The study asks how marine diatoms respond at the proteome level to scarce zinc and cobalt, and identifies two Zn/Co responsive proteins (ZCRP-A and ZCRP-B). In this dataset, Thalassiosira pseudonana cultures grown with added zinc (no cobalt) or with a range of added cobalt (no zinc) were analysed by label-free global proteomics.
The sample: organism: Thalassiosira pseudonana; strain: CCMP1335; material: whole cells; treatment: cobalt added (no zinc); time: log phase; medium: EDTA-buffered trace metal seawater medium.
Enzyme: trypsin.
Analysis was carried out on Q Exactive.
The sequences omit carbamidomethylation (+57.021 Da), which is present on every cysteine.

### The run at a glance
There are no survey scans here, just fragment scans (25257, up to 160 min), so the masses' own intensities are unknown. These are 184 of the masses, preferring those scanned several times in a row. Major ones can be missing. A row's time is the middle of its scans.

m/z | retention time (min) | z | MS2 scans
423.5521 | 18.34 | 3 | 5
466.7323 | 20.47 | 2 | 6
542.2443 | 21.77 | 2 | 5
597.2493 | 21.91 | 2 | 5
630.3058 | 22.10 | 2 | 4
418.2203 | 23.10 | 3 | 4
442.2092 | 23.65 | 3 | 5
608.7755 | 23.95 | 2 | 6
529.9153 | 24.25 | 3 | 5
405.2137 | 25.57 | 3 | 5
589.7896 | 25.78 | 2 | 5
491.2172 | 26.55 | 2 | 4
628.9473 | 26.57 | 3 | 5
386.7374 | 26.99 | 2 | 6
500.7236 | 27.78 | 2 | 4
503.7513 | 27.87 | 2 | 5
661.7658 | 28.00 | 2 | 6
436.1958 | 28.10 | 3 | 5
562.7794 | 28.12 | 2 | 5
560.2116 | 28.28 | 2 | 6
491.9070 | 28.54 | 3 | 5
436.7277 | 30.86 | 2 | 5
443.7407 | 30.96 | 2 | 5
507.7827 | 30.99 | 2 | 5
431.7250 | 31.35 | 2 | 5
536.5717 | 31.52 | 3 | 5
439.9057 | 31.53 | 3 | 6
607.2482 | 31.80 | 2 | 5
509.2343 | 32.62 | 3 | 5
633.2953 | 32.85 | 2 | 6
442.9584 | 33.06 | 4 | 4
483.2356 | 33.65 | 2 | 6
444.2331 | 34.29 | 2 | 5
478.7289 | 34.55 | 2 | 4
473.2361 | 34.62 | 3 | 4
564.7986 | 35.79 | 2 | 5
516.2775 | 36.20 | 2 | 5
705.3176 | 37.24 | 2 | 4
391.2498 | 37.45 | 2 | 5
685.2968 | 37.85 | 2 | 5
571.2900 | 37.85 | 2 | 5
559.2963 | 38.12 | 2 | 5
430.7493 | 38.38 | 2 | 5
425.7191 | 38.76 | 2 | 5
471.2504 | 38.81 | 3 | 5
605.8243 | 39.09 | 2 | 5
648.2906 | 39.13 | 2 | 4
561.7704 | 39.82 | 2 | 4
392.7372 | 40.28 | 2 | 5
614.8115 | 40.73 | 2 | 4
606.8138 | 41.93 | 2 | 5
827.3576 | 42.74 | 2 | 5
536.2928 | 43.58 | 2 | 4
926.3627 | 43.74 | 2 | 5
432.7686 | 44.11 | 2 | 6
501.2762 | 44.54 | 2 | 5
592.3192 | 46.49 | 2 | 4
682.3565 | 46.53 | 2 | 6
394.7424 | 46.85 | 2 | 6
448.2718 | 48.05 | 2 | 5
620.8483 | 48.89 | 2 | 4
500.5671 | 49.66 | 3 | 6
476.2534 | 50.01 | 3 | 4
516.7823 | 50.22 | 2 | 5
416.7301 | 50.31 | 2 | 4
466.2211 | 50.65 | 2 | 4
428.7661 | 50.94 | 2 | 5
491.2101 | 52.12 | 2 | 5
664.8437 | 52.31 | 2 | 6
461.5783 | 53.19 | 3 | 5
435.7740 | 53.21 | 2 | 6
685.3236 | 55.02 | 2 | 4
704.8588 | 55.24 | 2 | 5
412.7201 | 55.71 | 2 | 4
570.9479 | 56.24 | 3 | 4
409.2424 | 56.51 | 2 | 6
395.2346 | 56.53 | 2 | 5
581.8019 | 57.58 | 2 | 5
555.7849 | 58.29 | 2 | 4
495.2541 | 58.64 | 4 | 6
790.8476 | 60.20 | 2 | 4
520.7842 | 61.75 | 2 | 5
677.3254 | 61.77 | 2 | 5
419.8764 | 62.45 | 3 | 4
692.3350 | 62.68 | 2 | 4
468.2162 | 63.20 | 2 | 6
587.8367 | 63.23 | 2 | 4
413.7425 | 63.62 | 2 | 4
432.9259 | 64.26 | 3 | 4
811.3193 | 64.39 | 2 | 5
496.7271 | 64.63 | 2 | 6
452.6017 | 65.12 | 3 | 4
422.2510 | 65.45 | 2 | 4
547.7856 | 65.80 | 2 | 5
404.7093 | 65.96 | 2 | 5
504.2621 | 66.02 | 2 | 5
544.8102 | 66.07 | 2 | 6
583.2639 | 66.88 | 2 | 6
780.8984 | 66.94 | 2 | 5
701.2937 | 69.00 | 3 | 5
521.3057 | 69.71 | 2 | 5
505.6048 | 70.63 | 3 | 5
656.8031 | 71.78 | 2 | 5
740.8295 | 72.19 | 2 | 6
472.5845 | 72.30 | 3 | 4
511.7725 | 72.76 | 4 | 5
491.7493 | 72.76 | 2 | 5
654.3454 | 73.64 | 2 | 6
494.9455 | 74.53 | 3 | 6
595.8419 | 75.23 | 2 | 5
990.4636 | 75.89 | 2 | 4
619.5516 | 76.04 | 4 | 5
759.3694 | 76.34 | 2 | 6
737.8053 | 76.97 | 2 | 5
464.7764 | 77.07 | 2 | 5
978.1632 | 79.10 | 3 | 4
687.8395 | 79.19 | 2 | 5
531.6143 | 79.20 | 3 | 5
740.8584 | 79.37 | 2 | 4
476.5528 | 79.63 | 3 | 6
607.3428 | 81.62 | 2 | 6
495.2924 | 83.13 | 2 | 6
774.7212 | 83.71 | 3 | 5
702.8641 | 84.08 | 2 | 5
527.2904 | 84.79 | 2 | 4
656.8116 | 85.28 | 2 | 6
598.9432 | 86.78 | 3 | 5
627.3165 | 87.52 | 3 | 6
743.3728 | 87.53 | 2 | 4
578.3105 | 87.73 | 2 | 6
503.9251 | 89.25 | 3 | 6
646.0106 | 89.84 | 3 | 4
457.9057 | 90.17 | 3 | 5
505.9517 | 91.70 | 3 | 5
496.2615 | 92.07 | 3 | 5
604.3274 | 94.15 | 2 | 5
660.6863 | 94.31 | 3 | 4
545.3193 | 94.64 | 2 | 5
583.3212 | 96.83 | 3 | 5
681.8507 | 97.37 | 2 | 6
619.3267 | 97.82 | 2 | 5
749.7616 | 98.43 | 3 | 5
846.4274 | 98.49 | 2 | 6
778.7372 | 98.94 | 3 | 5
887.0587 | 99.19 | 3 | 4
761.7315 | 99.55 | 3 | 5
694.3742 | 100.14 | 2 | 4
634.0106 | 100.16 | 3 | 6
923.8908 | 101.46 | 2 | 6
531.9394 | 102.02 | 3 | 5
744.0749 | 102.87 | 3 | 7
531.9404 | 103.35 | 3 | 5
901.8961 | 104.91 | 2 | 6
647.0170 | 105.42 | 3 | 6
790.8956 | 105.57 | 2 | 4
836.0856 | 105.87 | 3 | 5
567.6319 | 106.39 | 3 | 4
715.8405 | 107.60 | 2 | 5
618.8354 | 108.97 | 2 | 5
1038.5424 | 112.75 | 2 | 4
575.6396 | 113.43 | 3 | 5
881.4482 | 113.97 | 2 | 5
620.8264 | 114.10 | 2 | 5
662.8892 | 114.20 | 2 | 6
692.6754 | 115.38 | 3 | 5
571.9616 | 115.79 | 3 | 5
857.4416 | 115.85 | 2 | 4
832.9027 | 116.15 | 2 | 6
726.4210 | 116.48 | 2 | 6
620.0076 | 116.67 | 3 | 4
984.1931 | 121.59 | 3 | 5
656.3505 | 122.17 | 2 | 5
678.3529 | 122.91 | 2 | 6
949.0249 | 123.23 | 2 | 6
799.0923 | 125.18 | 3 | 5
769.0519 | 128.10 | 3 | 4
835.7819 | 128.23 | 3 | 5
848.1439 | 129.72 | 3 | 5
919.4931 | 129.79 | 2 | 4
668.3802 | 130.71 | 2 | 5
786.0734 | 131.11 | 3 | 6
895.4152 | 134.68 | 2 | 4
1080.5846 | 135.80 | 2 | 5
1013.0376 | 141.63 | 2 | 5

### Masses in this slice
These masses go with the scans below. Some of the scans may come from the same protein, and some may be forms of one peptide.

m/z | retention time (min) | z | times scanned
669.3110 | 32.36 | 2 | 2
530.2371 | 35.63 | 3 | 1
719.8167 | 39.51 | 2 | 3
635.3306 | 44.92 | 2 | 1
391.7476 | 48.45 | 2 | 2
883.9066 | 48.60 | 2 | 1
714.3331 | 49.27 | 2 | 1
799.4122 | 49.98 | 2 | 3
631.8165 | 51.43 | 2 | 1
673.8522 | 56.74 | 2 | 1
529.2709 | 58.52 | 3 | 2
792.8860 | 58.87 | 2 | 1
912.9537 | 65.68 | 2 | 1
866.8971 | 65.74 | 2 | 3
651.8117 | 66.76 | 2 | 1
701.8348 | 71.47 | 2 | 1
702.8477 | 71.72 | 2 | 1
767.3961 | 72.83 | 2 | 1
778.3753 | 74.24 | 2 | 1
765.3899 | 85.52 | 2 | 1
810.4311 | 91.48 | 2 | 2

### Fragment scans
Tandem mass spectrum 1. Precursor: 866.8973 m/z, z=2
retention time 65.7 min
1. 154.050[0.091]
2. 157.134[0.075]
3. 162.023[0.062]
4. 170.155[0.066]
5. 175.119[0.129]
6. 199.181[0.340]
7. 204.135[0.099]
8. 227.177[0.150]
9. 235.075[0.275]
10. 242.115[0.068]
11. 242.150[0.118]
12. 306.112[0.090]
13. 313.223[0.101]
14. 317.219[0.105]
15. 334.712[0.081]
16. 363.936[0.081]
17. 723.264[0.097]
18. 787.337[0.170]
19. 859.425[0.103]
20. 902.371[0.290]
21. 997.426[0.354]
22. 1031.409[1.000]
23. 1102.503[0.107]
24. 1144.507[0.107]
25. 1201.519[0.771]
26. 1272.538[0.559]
Assignments:
175.119 y1
787.337 y6
902.371 y7
1031.409 y8
1144.507 y9
1201.519 y10
1272.538 y11
227.177 b2
199.181 a2
235.075 internal SM(ox)
242.150 internal AGI
306.112 internal SM(ox)A
Likeliest peptide: LLSM(ox)AGIEDCYTSTR
Certainty: 99%
Not ruled out: -
Source protein: Small ribosomal subunit protein uS5 (RS2, B8C8V8, Thalassiosira pseudonana)

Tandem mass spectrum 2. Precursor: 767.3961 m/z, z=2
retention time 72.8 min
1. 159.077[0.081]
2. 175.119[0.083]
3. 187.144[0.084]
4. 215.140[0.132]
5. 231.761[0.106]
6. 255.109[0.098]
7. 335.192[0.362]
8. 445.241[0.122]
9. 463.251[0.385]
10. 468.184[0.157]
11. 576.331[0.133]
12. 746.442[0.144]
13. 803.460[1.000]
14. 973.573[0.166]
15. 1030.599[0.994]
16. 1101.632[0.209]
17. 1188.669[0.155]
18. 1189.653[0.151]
Assignments:
335.192 y3
463.251 y4
576.331 y5
746.442 y7
803.460 y8
973.573 y10
1030.599 y11
1101.632 y12
1188.669 y13
445.241 y4-H2O
159.077 internal SA
Likeliest peptide: GGGSSSAGGIGGLLQSTK
Certainty: 99%
Not ruled out: -
Source protein: FAD-binding FR-type domain-containing protein (THAPSDRAFT_24484, B8CAB2, Thalassiosira pseudonana)

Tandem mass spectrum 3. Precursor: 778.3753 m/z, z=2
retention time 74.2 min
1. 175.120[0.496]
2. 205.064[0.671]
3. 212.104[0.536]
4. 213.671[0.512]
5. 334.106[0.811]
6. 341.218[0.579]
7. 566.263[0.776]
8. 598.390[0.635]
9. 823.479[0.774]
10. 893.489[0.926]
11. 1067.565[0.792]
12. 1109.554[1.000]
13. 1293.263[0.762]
Assignments:
175.120 y1
566.263 y4
893.489 y7
1109.554 y9
205.064 b2
334.106 b3
Likeliest peptide: GM(ox)ELSELTIYNNR
Certainty: 99%
Not ruled out: -
Source protein: Apyrase (THAPSDRAFT_31247, B8BRC9, Thalassiosira pseudonana)

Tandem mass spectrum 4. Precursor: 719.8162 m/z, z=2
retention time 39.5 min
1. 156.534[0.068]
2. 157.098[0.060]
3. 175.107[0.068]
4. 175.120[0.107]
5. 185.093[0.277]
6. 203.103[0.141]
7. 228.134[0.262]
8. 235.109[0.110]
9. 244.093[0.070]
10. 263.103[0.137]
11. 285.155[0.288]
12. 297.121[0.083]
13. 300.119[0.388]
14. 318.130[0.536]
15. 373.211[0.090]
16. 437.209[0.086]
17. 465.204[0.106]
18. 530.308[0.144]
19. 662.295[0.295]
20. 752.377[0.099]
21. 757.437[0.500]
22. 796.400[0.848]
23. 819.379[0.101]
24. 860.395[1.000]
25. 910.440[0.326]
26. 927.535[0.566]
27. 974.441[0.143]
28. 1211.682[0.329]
Assignments:
175.120 y1
662.295 y5
860.395 y7
974.441 y8
203.103 b2
318.130 b3
465.204 b4
796.400 y7-CH4SO
910.440 y8-CH4SO
185.093 b2-H2O
300.119 b3-H2O
175.107 a2
235.109 internal DF-CO
244.093 internal NE
263.103 internal DF
Likeliest peptide: TTDFNPTPM(ox)NER
Certainty: 99%
Not ruled out: -
Source protein: Membrane insertase YidC/Oxa/ALB C-terminal domain-containing protein (THAPSDRAFT_22546, B8C1R9, Thalassiosira pseudonana)

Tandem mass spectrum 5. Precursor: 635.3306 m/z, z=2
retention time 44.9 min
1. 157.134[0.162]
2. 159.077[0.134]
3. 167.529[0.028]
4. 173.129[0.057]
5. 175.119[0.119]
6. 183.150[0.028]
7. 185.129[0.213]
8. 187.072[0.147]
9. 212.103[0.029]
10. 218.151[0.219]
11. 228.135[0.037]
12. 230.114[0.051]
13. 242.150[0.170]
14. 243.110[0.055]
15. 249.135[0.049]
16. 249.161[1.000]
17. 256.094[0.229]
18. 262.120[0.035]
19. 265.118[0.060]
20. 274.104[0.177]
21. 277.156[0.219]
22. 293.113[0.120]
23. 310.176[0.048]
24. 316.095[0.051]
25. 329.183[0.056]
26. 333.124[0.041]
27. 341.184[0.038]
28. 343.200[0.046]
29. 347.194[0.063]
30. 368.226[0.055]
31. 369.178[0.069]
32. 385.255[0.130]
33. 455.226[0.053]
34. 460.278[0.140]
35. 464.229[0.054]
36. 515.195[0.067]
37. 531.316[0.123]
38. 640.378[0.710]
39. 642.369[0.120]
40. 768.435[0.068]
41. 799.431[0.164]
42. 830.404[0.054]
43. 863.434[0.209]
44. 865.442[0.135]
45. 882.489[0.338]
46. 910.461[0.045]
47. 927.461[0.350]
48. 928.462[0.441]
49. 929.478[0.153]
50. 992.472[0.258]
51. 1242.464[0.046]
Assignments:
175.119 y1
385.255 y3
640.378 y6
768.435 y7
882.489 y8
187.072 b2
274.104 b3
368.226 y3-NH3
865.442 y8-NH3
256.094 b3-H2O
369.178 b4-H2O
159.077 a2
Likeliest peptide: DASINQPSAPLR with an M+1 precursor
Certainty: 90%
Not ruled out: -
Source protein: DOMON domain-containing protein (THAPSDRAFT_21239, B8BU51, Thalassiosira pseudonana)

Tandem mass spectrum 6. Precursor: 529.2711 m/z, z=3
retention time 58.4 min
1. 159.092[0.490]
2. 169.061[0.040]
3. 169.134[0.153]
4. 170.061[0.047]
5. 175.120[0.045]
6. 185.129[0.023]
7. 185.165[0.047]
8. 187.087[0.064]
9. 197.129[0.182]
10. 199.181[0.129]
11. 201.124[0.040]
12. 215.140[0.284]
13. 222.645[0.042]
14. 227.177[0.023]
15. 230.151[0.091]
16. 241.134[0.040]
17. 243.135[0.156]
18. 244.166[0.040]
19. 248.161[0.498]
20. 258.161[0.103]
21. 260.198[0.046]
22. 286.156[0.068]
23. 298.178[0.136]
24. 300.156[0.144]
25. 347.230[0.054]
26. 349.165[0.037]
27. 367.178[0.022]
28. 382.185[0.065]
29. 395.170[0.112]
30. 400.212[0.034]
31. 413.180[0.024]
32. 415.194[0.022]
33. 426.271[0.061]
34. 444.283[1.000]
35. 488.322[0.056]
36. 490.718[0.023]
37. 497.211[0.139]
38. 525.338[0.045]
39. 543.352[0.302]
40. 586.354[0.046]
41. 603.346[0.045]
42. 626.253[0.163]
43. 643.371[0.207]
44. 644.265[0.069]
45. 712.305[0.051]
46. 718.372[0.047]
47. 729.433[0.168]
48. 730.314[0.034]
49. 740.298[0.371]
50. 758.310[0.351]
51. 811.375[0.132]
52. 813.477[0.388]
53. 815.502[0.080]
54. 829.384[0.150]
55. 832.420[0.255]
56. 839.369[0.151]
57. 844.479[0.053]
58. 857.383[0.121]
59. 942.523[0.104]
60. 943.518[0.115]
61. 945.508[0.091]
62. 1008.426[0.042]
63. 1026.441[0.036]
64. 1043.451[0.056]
Assignments:
248.161 y2
347.230 y3
444.283 y4
222.645 y4++
543.352 y5
729.433 y6
644.265 b6
758.310 b7
857.383 b8
1043.451 b9
230.151 y2-H2O
426.271 y4-H2O
525.338 y5-H2O
169.061 b2-H2O
382.185 b4-H2O
497.211 b5-H2O
626.253 b6-H2O
740.298 b7-H2O
839.369 b8-H2O
730.314 a7
829.384 a8
169.134 internal VP-CO
197.129 internal VP
201.124 internal VT
258.161 internal VW-CO
286.156 internal VW
298.178 internal PVT
159.092 imm W
Likeliest peptide: EGGRDENVWVPVTK
Certainty: 99%
Not ruled out: -
Source protein: Small ribosomal subunit protein uS5 (RS2, B8C8V8, Thalassiosira pseudonana)

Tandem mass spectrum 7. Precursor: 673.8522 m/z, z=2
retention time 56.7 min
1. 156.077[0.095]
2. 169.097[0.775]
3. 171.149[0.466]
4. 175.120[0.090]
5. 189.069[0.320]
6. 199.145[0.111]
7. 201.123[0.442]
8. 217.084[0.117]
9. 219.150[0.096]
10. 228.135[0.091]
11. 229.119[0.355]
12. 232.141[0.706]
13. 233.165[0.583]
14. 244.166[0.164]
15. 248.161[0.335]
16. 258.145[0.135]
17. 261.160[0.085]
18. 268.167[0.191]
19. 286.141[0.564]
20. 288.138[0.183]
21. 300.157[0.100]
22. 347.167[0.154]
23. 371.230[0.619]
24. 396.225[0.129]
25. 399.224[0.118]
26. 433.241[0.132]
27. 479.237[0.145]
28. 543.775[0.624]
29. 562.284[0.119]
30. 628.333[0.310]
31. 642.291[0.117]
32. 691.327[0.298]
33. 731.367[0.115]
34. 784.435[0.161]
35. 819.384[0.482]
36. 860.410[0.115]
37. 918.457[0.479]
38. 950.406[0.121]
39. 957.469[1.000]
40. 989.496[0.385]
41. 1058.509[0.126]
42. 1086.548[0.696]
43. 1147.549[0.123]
Assignments:
248.161 y2
433.241 y4
562.284 y5
691.327 y6
819.384 y7
918.457 y8
989.496 y9
1086.548 y10
543.775 y10++
261.160 b2
233.165 a2
268.167 internal PAV
396.225 internal PAVQ
Likeliest peptide: LFPAVQEEGQTK
Certainty: 99%
Not ruled out: -
Source protein: Clathrin adaptor complex subunit (APM2, B8BXI4, Thalassiosira pseudonana)

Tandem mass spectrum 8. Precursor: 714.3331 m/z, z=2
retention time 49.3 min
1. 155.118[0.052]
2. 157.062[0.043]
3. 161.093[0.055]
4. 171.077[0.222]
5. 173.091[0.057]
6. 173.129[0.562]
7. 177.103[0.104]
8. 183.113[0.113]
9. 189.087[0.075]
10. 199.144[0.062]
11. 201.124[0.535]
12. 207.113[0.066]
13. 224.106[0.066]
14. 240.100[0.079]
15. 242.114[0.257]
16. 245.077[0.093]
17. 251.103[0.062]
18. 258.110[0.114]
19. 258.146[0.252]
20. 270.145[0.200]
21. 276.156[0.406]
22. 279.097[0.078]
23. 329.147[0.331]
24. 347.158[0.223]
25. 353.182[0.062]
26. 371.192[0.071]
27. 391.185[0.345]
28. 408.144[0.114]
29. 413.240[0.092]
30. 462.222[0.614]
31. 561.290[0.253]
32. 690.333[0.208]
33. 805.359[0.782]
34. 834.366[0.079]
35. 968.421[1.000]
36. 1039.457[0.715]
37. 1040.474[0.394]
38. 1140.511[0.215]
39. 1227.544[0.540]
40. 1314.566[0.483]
Assignments:
276.156 y2
391.185 y3
462.222 y4
561.290 y5
690.333 y6
805.359 y7
968.421 y8
1039.457 y9
1140.511 y10
1227.544 y11
1314.566 y12
201.124 b2
258.146 y2-H2O
183.113 b2-H2O
270.145 b3-H2O
371.192 b4-H2O
173.129 a2
161.093 internal ST-CO
171.077 internal ST-H2O
173.091 internal TA
189.087 internal ST
245.077 internal DE
251.103 internal YD-CO
279.097 internal YD
347.158 internal SSTA
408.144 internal YDE
Likeliest peptide: ISSTAYDEVADEK
Certainty: 99%
Not ruled out: -
Source protein: Apyrase (THAPSDRAFT_31247, B8BRC9, Thalassiosira pseudonana)

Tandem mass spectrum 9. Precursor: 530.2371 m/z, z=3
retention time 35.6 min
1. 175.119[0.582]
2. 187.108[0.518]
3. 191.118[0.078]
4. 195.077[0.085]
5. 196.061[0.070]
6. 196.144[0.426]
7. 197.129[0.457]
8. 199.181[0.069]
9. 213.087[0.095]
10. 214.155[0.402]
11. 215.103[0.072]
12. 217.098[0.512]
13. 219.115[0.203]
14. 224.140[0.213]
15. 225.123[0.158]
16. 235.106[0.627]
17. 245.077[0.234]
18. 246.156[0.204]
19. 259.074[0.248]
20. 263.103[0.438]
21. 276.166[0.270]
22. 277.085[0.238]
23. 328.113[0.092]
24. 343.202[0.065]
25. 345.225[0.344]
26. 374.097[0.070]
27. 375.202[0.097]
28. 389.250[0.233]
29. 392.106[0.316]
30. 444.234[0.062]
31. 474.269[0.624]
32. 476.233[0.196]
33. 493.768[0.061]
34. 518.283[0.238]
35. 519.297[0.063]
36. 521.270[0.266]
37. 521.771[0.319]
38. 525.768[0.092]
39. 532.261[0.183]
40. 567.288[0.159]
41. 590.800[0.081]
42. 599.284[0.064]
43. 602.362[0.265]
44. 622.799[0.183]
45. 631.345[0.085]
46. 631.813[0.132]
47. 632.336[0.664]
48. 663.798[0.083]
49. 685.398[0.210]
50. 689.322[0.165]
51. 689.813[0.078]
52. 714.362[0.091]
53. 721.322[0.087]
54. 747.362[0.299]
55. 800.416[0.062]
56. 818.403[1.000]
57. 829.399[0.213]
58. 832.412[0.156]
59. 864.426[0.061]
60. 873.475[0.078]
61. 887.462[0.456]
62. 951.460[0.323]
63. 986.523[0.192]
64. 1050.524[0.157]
Assignments:
175.119 y1
246.156 y2
345.225 y3
474.269 y4
602.362 y5
375.202 y6++
864.426 y7
951.460 y8
476.233 y8++
1050.524 y9
525.768 y9++
599.284 y10++
721.322 y12++
263.103 b2
685.398 y6-CH4SO
343.202 y6-CH4SO++
887.462 y8-CH4SO
444.234 y8-CH4SO++
986.523 y9-CH4SO
493.768 y9-CH4SO++
567.288 y10-CH4SO++
689.322 y12-CH4SO++
235.106 a2
Likeliest peptide: FDEM(ox)VSDM(ox)KEVAR
Certainty: 99%
Not ruled out: -
Source protein: 14-3-3-like protein (THAPSDRAFT_26146, B8BX06, Thalassiosira pseudonana)

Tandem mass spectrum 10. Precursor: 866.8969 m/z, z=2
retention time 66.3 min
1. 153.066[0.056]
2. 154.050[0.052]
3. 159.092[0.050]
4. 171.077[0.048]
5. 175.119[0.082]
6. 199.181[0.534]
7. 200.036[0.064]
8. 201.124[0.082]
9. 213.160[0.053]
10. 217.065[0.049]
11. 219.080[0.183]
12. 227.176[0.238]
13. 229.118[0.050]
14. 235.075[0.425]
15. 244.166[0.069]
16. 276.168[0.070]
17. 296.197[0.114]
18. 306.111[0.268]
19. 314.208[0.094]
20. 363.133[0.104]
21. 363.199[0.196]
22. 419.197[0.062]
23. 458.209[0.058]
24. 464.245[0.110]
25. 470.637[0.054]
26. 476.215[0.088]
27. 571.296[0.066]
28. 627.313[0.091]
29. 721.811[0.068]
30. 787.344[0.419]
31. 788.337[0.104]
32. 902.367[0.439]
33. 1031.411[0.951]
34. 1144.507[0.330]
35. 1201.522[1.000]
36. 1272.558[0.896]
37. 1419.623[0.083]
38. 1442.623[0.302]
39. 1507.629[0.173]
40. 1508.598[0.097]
Same precursor as scan 1. Recurring here: scan 1's b2, y1, y6, y7, y8, y9, y10 and y11.
Assignments:
175.119 y1
276.168 y2
363.199 y3
464.245 y4
627.313 y5
787.344 y6
902.367 y7
1031.411 y8
1144.507 y9
1201.522 y10
1272.558 y11
227.176 b2
314.208 b3
1442.623 y13-CH4SO
296.197 b3-H2O
571.296 b6-H2O
199.181 a2
201.124 internal LS
217.065 internal SM(ox)-H2O
219.080 internal M(ox)A
235.075 internal SM(ox)
306.111 internal SM(ox)A
363.133 internal SM(ox)AG
419.197 internal LSM(ox)A
Likeliest peptide: LLSM(ox)AGIEDCYTSTR
Certainty: 99%
Not ruled out: -
Source protein: Small ribosomal subunit protein uS5 (RS2, B8C8V8, Thalassiosira pseudonana)

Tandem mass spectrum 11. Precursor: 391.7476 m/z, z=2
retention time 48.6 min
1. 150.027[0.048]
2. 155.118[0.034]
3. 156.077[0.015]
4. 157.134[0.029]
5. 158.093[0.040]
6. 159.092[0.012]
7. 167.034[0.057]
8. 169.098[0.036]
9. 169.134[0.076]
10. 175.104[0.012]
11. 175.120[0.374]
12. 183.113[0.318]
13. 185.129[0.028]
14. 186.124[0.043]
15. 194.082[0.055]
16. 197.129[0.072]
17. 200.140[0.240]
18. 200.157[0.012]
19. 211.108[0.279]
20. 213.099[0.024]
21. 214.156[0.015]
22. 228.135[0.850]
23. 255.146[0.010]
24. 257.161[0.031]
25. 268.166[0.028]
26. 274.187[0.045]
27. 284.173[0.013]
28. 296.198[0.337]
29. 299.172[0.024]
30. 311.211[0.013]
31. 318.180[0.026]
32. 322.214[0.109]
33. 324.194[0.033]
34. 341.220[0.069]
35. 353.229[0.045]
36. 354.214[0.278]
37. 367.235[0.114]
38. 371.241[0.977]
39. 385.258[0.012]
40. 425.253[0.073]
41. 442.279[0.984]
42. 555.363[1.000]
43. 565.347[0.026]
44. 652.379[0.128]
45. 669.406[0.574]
Assignments:
175.120 y1
274.187 y2
371.241 y3
442.279 y4
555.363 y5
669.406 y6
228.135 b2
341.220 b3
158.093 y1-NH3
257.161 y2-NH3
353.229 y3-H2O
354.214 y3-NH3
425.253 y4-NH3
652.379 y6-NH3
211.108 b2-NH3
324.194 b3-NH3
200.140 a2
157.134 internal IA-CO
169.098 internal AP
169.134 internal PV-CO
185.129 internal IA
197.129 internal PV
268.166 internal APV
299.172 internal NIA
Likeliest peptide: LNIAPVR
Certainty: 99%
Not ruled out: -
Source protein: Small ribosomal subunit protein uS5 (RS2, B8C8V8, Thalassiosira pseudonana)

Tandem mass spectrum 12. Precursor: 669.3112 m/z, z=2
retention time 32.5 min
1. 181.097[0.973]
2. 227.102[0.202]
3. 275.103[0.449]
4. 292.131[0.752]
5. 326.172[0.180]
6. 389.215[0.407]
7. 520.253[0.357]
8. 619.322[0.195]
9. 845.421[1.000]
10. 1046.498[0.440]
Assignments:
389.215 y3
520.253 y4
619.322 y5
845.421 y7
1046.498 y9
292.131 b2
275.103 b2-NH3
227.102 internal PE
326.172 internal PEV
Likeliest peptide: YQSNPEVMNQK
Certainty: 99%
Not ruled out: -
Source protein: Membrane insertase YidC/Oxa/ALB C-terminal domain-containing protein (THAPSDRAFT_22546, B8C1R9, Thalassiosira pseudonana)

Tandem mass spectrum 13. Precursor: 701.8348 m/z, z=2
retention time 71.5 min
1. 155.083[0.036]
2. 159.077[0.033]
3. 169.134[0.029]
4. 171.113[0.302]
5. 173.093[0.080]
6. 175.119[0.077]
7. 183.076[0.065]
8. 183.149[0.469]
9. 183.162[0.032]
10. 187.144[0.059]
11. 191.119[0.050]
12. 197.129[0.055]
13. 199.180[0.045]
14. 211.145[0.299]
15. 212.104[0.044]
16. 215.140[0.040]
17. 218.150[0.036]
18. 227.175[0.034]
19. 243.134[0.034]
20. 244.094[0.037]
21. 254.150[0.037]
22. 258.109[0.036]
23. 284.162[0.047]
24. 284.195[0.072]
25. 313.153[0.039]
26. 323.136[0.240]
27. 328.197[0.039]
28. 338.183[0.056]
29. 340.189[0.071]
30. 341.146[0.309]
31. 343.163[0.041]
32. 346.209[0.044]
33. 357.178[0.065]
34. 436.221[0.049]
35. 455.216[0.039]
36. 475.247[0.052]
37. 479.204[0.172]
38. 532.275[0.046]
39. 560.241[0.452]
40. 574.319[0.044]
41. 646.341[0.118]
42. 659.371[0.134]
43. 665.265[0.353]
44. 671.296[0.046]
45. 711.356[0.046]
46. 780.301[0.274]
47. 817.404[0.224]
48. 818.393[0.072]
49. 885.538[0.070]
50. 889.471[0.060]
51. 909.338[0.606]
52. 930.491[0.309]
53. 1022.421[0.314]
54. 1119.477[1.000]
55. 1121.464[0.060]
Assignments:
175.119 y1
479.204 y4
665.265 y6
780.301 y7
909.338 y8
1022.421 y9
1119.477 y10
560.241 y10++
171.113 b2
284.195 b3
183.149 internal LP-CO
199.180 internal IL-CO
211.145 internal LP
215.140 internal LE-CO
227.175 internal IL
243.134 internal LE
244.094 internal GEG
340.189 internal PLE
455.216 internal PLED
Likeliest peptide: GILPLEDGEGSCR
Certainty: 99%
Not ruled out: -
Source protein: Uncharacterized protein (THAPSDRAFT_23668, B8C6E4, Thalassiosira pseudonana)

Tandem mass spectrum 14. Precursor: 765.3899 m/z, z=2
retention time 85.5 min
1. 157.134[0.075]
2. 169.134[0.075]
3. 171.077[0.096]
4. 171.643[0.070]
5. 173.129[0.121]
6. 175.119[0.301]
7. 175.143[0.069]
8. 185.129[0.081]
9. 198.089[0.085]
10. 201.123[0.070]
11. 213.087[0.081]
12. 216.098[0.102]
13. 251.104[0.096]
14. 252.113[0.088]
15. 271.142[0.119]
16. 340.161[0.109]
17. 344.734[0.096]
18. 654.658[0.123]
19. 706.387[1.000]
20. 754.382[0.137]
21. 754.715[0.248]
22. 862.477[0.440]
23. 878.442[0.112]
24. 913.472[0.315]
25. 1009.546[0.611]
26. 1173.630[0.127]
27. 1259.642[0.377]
Assignments:
175.119 y1
706.387 y6
862.477 y8
1009.546 y9
1259.642 y11
271.142 b3
340.161 b4-H2O
198.089 internal QS-H2O
216.098 internal QS
251.104 internal SY
Likeliest peptide: AAQSYFGVPYGTIR
Certainty: 90%
Not ruled out: -
Source protein: Malate synthase (THAPSDRAFT_26293, B8C648, Thalassiosira pseudonana)

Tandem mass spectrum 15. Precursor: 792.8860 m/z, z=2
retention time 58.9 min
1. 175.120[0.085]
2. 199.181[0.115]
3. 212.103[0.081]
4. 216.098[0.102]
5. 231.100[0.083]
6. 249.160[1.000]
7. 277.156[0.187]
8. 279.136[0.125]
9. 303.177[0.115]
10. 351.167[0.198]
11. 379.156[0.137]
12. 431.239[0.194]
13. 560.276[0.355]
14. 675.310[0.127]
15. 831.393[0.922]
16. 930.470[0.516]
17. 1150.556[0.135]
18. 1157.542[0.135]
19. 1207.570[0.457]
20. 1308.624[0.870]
Assignments:
175.120 y1
303.177 y2
431.239 y4
560.276 y5
675.310 y6
831.393 y8
930.470 y9
1150.556 y11
1207.570 y12
1308.624 y13
277.156 b2
249.160 a2
216.098 internal TGG
Likeliest peptide: YITGGYVGVDEAGQR
Certainty: 99%
Not ruled out: -
Source protein: protochlorophyllide reductase (THAPSDRAFT_20940, B8BRL0, Thalassiosira pseudonana)

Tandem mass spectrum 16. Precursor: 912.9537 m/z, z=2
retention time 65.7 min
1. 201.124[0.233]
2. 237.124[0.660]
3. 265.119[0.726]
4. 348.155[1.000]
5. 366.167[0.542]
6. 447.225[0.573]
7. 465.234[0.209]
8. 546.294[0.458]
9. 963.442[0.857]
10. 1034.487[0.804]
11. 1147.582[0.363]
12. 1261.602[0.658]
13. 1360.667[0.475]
Assignments:
546.294 y5
963.442 y9
1034.487 y10
1261.602 y12
1360.667 y13
265.119 b2
366.167 b3
465.234 b4
201.124 y2-NH3
348.155 b3-H2O
447.225 b4-H2O
237.124 a2
Likeliest peptide: TYTVVNLASNSEAEQAK
Certainty: 90%
Not ruled out: -
Source protein: DOMON domain-containing protein (THAPSDRAFT_21239, B8BU51, Thalassiosira pseudonana)

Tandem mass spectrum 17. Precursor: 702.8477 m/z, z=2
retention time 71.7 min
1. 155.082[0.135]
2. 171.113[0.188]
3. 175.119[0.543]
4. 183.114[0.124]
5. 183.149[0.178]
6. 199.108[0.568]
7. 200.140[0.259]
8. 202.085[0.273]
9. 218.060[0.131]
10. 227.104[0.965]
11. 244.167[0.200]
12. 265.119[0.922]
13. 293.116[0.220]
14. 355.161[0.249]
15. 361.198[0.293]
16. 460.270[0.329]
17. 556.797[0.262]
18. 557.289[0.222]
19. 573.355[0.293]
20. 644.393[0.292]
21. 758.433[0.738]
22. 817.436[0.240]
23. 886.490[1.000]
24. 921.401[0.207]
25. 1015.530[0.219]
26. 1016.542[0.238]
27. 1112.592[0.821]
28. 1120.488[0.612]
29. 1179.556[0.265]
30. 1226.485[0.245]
Assignments:
175.119 y1
361.198 y2
460.270 y3
573.355 y4
644.393 y5
758.433 y6
886.490 y7
1015.530 y8
1112.592 y9
556.797 y9++
293.116 b2
265.119 a2
199.108 internal EP-CO
227.104 internal EP
355.161 internal PEQ
1016.542 y8 isotope
Likeliest peptide: YEPEQNAIVWR
Certainty: 99%
Not ruled out: -
Source protein: Clathrin adaptor complex subunit (APM2, B8BXI4, Thalassiosira pseudonana)

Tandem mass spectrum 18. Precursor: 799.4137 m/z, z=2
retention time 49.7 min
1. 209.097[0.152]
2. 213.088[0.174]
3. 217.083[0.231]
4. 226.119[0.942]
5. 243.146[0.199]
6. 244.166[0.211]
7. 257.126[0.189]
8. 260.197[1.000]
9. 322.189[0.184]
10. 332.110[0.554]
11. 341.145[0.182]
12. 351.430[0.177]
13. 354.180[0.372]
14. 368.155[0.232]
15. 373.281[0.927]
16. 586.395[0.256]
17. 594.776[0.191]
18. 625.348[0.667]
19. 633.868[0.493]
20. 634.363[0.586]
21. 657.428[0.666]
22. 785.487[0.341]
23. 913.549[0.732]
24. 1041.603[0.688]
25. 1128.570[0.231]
Assignments:
260.197 y2
373.281 y3
586.395 y5
657.428 y6
785.487 y7
913.549 y8
1041.603 y9
633.868 y11++
217.083 b2
332.110 b3
625.348 y11-NH3++
213.088 internal DP
226.119 internal PQ
257.126 internal QQ
341.145 internal DPQ
354.180 internal PQQ
Likeliest peptide: TDDPQQQQANVILK
Certainty: 99%
Not ruled out: -
Source protein: Membrane insertase YidC/Oxa/ALB C-terminal domain-containing protein (THAPSDRAFT_22546, B8C1R9, Thalassiosira pseudonana)

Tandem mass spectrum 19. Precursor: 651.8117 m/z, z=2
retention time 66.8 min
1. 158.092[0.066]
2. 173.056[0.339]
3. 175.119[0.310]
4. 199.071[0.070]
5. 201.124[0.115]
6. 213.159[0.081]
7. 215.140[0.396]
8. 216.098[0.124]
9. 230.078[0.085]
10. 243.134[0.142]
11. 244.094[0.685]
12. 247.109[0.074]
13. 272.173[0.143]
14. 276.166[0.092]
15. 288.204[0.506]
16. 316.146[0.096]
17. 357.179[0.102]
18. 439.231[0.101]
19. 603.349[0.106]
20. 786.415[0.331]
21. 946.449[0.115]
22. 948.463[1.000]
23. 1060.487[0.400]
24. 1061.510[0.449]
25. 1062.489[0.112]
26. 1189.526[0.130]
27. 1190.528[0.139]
Assignments:
175.119 y1
276.166 y2
439.231 y3
786.415 y6
946.449 y7
1060.487 y8
1189.526 y9
243.134 b2
357.179 b3
158.092 y1-NH3
215.140 a2
1190.528 y9 isotope
Likeliest peptide: IENCSFLYTR
Certainty: 99%
Not ruled out: -
Source protein: Clathrin adaptor complex subunit (APM2, B8BXI4, Thalassiosira pseudonana)

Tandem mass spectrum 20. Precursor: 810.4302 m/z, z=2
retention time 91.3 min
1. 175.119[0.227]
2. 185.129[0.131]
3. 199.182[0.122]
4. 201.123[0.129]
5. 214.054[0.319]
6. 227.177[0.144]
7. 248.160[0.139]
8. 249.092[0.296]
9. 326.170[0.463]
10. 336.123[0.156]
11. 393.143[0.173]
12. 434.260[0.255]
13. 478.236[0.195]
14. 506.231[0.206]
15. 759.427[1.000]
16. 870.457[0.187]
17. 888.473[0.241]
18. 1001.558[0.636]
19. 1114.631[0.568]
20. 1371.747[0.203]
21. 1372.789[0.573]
Assignments:
248.160 y2
434.260 y4
759.427 y7
888.473 y8
1001.558 y9
1114.631 y10
1371.747 y13
249.092 b2
336.123 b3
393.143 b4
506.231 b5
870.457 y8-H2O
478.236 a5
199.182 internal LL-CO
201.123 internal VT
227.177 internal LL
326.170 internal PID
Likeliest peptide: TM(ox)SGLLLEPIDSVTK
Certainty: 99%
Not ruled out: -
Source protein: Uncharacterized protein (THAPSDRAFT_23668, B8C6E4, Thalassiosira pseudonana)

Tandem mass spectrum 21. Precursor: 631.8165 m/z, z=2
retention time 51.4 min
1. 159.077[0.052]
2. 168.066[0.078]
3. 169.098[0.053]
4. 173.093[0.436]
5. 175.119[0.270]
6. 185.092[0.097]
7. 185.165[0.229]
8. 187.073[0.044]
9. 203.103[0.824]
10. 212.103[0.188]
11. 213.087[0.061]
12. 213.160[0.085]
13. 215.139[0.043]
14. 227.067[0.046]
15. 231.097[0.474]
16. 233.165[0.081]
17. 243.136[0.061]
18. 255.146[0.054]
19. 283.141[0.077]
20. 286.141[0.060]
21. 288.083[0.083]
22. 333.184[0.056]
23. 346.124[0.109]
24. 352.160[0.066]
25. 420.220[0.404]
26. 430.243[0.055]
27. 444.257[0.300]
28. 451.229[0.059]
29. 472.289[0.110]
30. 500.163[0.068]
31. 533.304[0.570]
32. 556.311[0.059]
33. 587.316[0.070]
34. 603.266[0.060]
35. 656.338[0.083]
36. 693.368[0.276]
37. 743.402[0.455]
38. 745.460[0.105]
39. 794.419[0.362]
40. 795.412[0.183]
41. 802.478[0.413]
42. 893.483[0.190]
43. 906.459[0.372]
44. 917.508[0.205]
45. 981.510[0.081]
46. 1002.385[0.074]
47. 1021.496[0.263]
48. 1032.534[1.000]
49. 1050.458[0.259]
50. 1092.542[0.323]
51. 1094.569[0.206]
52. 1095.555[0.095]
Assignments:
175.119 y1
333.184 y3
420.220 y4
533.304 y5
745.460 y7
802.478 y8
917.508 y9
1032.534 y10
231.097 b2
346.124 b3
213.087 b2-H2O
500.163 b5-H2O
203.103 a2
159.077 internal SA
185.165 internal IV-CO
213.160 internal IV
286.141 internal DGI
288.083 internal DDG
Likeliest peptide: TEDDGIVISASR
Certainty: 99%
Not ruled out: -
Source protein: Malate synthase (THAPSDRAFT_26293, B8C648, Thalassiosira pseudonana)

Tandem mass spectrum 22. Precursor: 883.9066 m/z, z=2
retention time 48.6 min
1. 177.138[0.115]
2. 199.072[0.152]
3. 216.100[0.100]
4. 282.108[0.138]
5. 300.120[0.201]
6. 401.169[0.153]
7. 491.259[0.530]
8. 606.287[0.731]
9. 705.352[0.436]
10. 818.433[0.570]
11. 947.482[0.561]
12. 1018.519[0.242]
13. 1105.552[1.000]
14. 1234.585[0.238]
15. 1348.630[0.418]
Assignments:
491.259 y4
606.287 y5
705.352 y6
818.433 y7
947.482 y8
1018.519 y9
1105.552 y10
1234.585 y11
1348.630 y12
199.072 b2-H2O
300.120 b3-H2O
401.169 b4-H2O
216.100 internal TN
Likeliest peptide: DTTTNESAELVDTNTR
Certainty: 99%
Not ruled out: -
Source protein: EF-hand domain-containing protein (THAPSDRAFT_25206, B8CDW2, Thalassiosira pseudonana)

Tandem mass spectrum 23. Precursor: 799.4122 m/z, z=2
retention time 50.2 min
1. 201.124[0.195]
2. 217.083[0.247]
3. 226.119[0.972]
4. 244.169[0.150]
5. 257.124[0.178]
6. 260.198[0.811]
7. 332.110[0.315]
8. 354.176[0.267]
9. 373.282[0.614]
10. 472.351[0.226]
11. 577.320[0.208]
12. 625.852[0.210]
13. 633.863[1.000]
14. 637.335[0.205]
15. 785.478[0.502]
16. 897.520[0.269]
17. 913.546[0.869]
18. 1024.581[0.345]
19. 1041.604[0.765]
Same precursor as scan 18. Recurring here: scan 18's b2, b3, y2, y3, y8, y9 and y11++.
Assignments:
260.198 y2
373.282 y3
472.351 y4
913.546 y8
1041.604 y9
633.863 y11++
217.083 b2
332.110 b3
1024.581 y9-NH3
226.119 internal PQ
257.124 internal QQ
354.176 internal PQQ
Likeliest peptide: TDDPQQQQANVILK
Certainty: 99%
Not ruled out: -
Source protein: Membrane insertase YidC/Oxa/ALB C-terminal domain-containing protein (THAPSDRAFT_22546, B8C1R9, Thalassiosira pseudonana)

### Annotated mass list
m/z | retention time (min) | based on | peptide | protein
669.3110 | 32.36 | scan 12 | YQSNPEVMNQK | Membrane insertase YidC/Oxa/ALB C-terminal domain-containing protein (B8C1R9)
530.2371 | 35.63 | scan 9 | FDEM(ox)VSDM(ox)KEVAR | 14-3-3-like protein (B8BX06)
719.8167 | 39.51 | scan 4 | TTDFNPTPM(ox)NER | Membrane insertase YidC/Oxa/ALB C-terminal domain-containing protein (B8C1R9)
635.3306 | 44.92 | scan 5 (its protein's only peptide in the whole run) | DASINQPSAPLR with an M+1 precursor | DOMON domain-containing protein (B8BU51) (rests on one peptide)
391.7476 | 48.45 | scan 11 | LNIAPVR | RS2
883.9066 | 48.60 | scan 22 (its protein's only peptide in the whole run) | DTTTNESAELVDTNTR | EF-hand domain-containing protein (B8CDW2) (rests on one peptide)
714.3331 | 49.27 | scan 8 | ISSTAYDEVADEK | Apyrase (B8BRC9)
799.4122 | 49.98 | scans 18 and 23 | TDDPQQQQANVILK | Membrane insertase YidC/Oxa/ALB C-terminal domain-containing protein (B8C1R9)
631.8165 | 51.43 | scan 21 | TEDDGIVISASR | Malate synthase (B8C648)
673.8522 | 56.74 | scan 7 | LFPAVQEEGQTK | APM2
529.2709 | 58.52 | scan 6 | EGGRDENVWVPVTK | RS2
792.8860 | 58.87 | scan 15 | YITGGYVGVDEAGQR | protochlorophyllide reductase (B8BRL0)
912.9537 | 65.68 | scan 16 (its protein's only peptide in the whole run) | TYTVVNLASNSEAEQAK | DOMON domain-containing protein (B8BU51) (rests on one peptide)
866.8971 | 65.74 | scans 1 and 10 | LLSM(ox)AGIEDCYTSTR | RS2
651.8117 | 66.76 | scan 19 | IENCSFLYTR | APM2
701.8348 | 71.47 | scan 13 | GILPLEDGEGSCR | Uncharacterized protein (B8C6E4)
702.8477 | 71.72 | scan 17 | YEPEQNAIVWR | APM2
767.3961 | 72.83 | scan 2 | GGGSSSAGGIGGLLQSTK | FAD-binding FR-type domain-containing protein (B8CAB2)
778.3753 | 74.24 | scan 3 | GM(ox)ELSELTIYNNR | Apyrase (B8BRC9)
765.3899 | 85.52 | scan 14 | AAQSYFGVPYGTIR | Malate synthase (B8C648)
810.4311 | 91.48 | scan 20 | TM(ox)SGLLLEPIDSVTK | Uncharacterized protein (B8C6E4)

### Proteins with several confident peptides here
- Scans 1, 6, 10 and 11: 3 peptides of Small ribosomal subunit protein uS5 (RS2, B8C8V8, Thalassiosira pseudonana). These scans cover residues 35-48, 143-149 and 196-210 of its 262 residues.
- Scans 3 and 8: 2 peptides of Apyrase (THAPSDRAFT_31247, B8BRC9, Thalassiosira pseudonana). These scans cover residues 60-72 and 204-216 of its 324 residues.
- Scans 4, 12, 18 and 23: 3 peptides of Membrane insertase YidC/Oxa/ALB C-terminal domain-containing protein (THAPSDRAFT_22546, B8C1R9, Thalassiosira pseudonana). These scans cover residues 183-193, 302-315 and 376-387 of its 446 residues.
- Scans 5 and 16: 2 peptides of DOMON domain-containing protein (THAPSDRAFT_21239, B8BU51, Thalassiosira pseudonana). These scans cover residues 110-126 and 191-202 of its 416 residues.
- Scans 7, 17 and 19: 3 peptides of Clathrin adaptor complex subunit (APM2, B8BXI4, Thalassiosira pseudonana). These scans cover residues 51-60, 283-294 and 338-348 of its 426 residues.
- Scans 13 and 20: 2 peptides of Uncharacterized protein (THAPSDRAFT_23668, B8C6E4, Thalassiosira pseudonana). These scans cover residues 412-426 and 811-823 of its 890 residues.
- Scans 14 and 21: 2 peptides of Malate synthase (THAPSDRAFT_26293, B8C648, Thalassiosira pseudonana). These scans cover residues 233-246 and 476-487 of its 555 residues.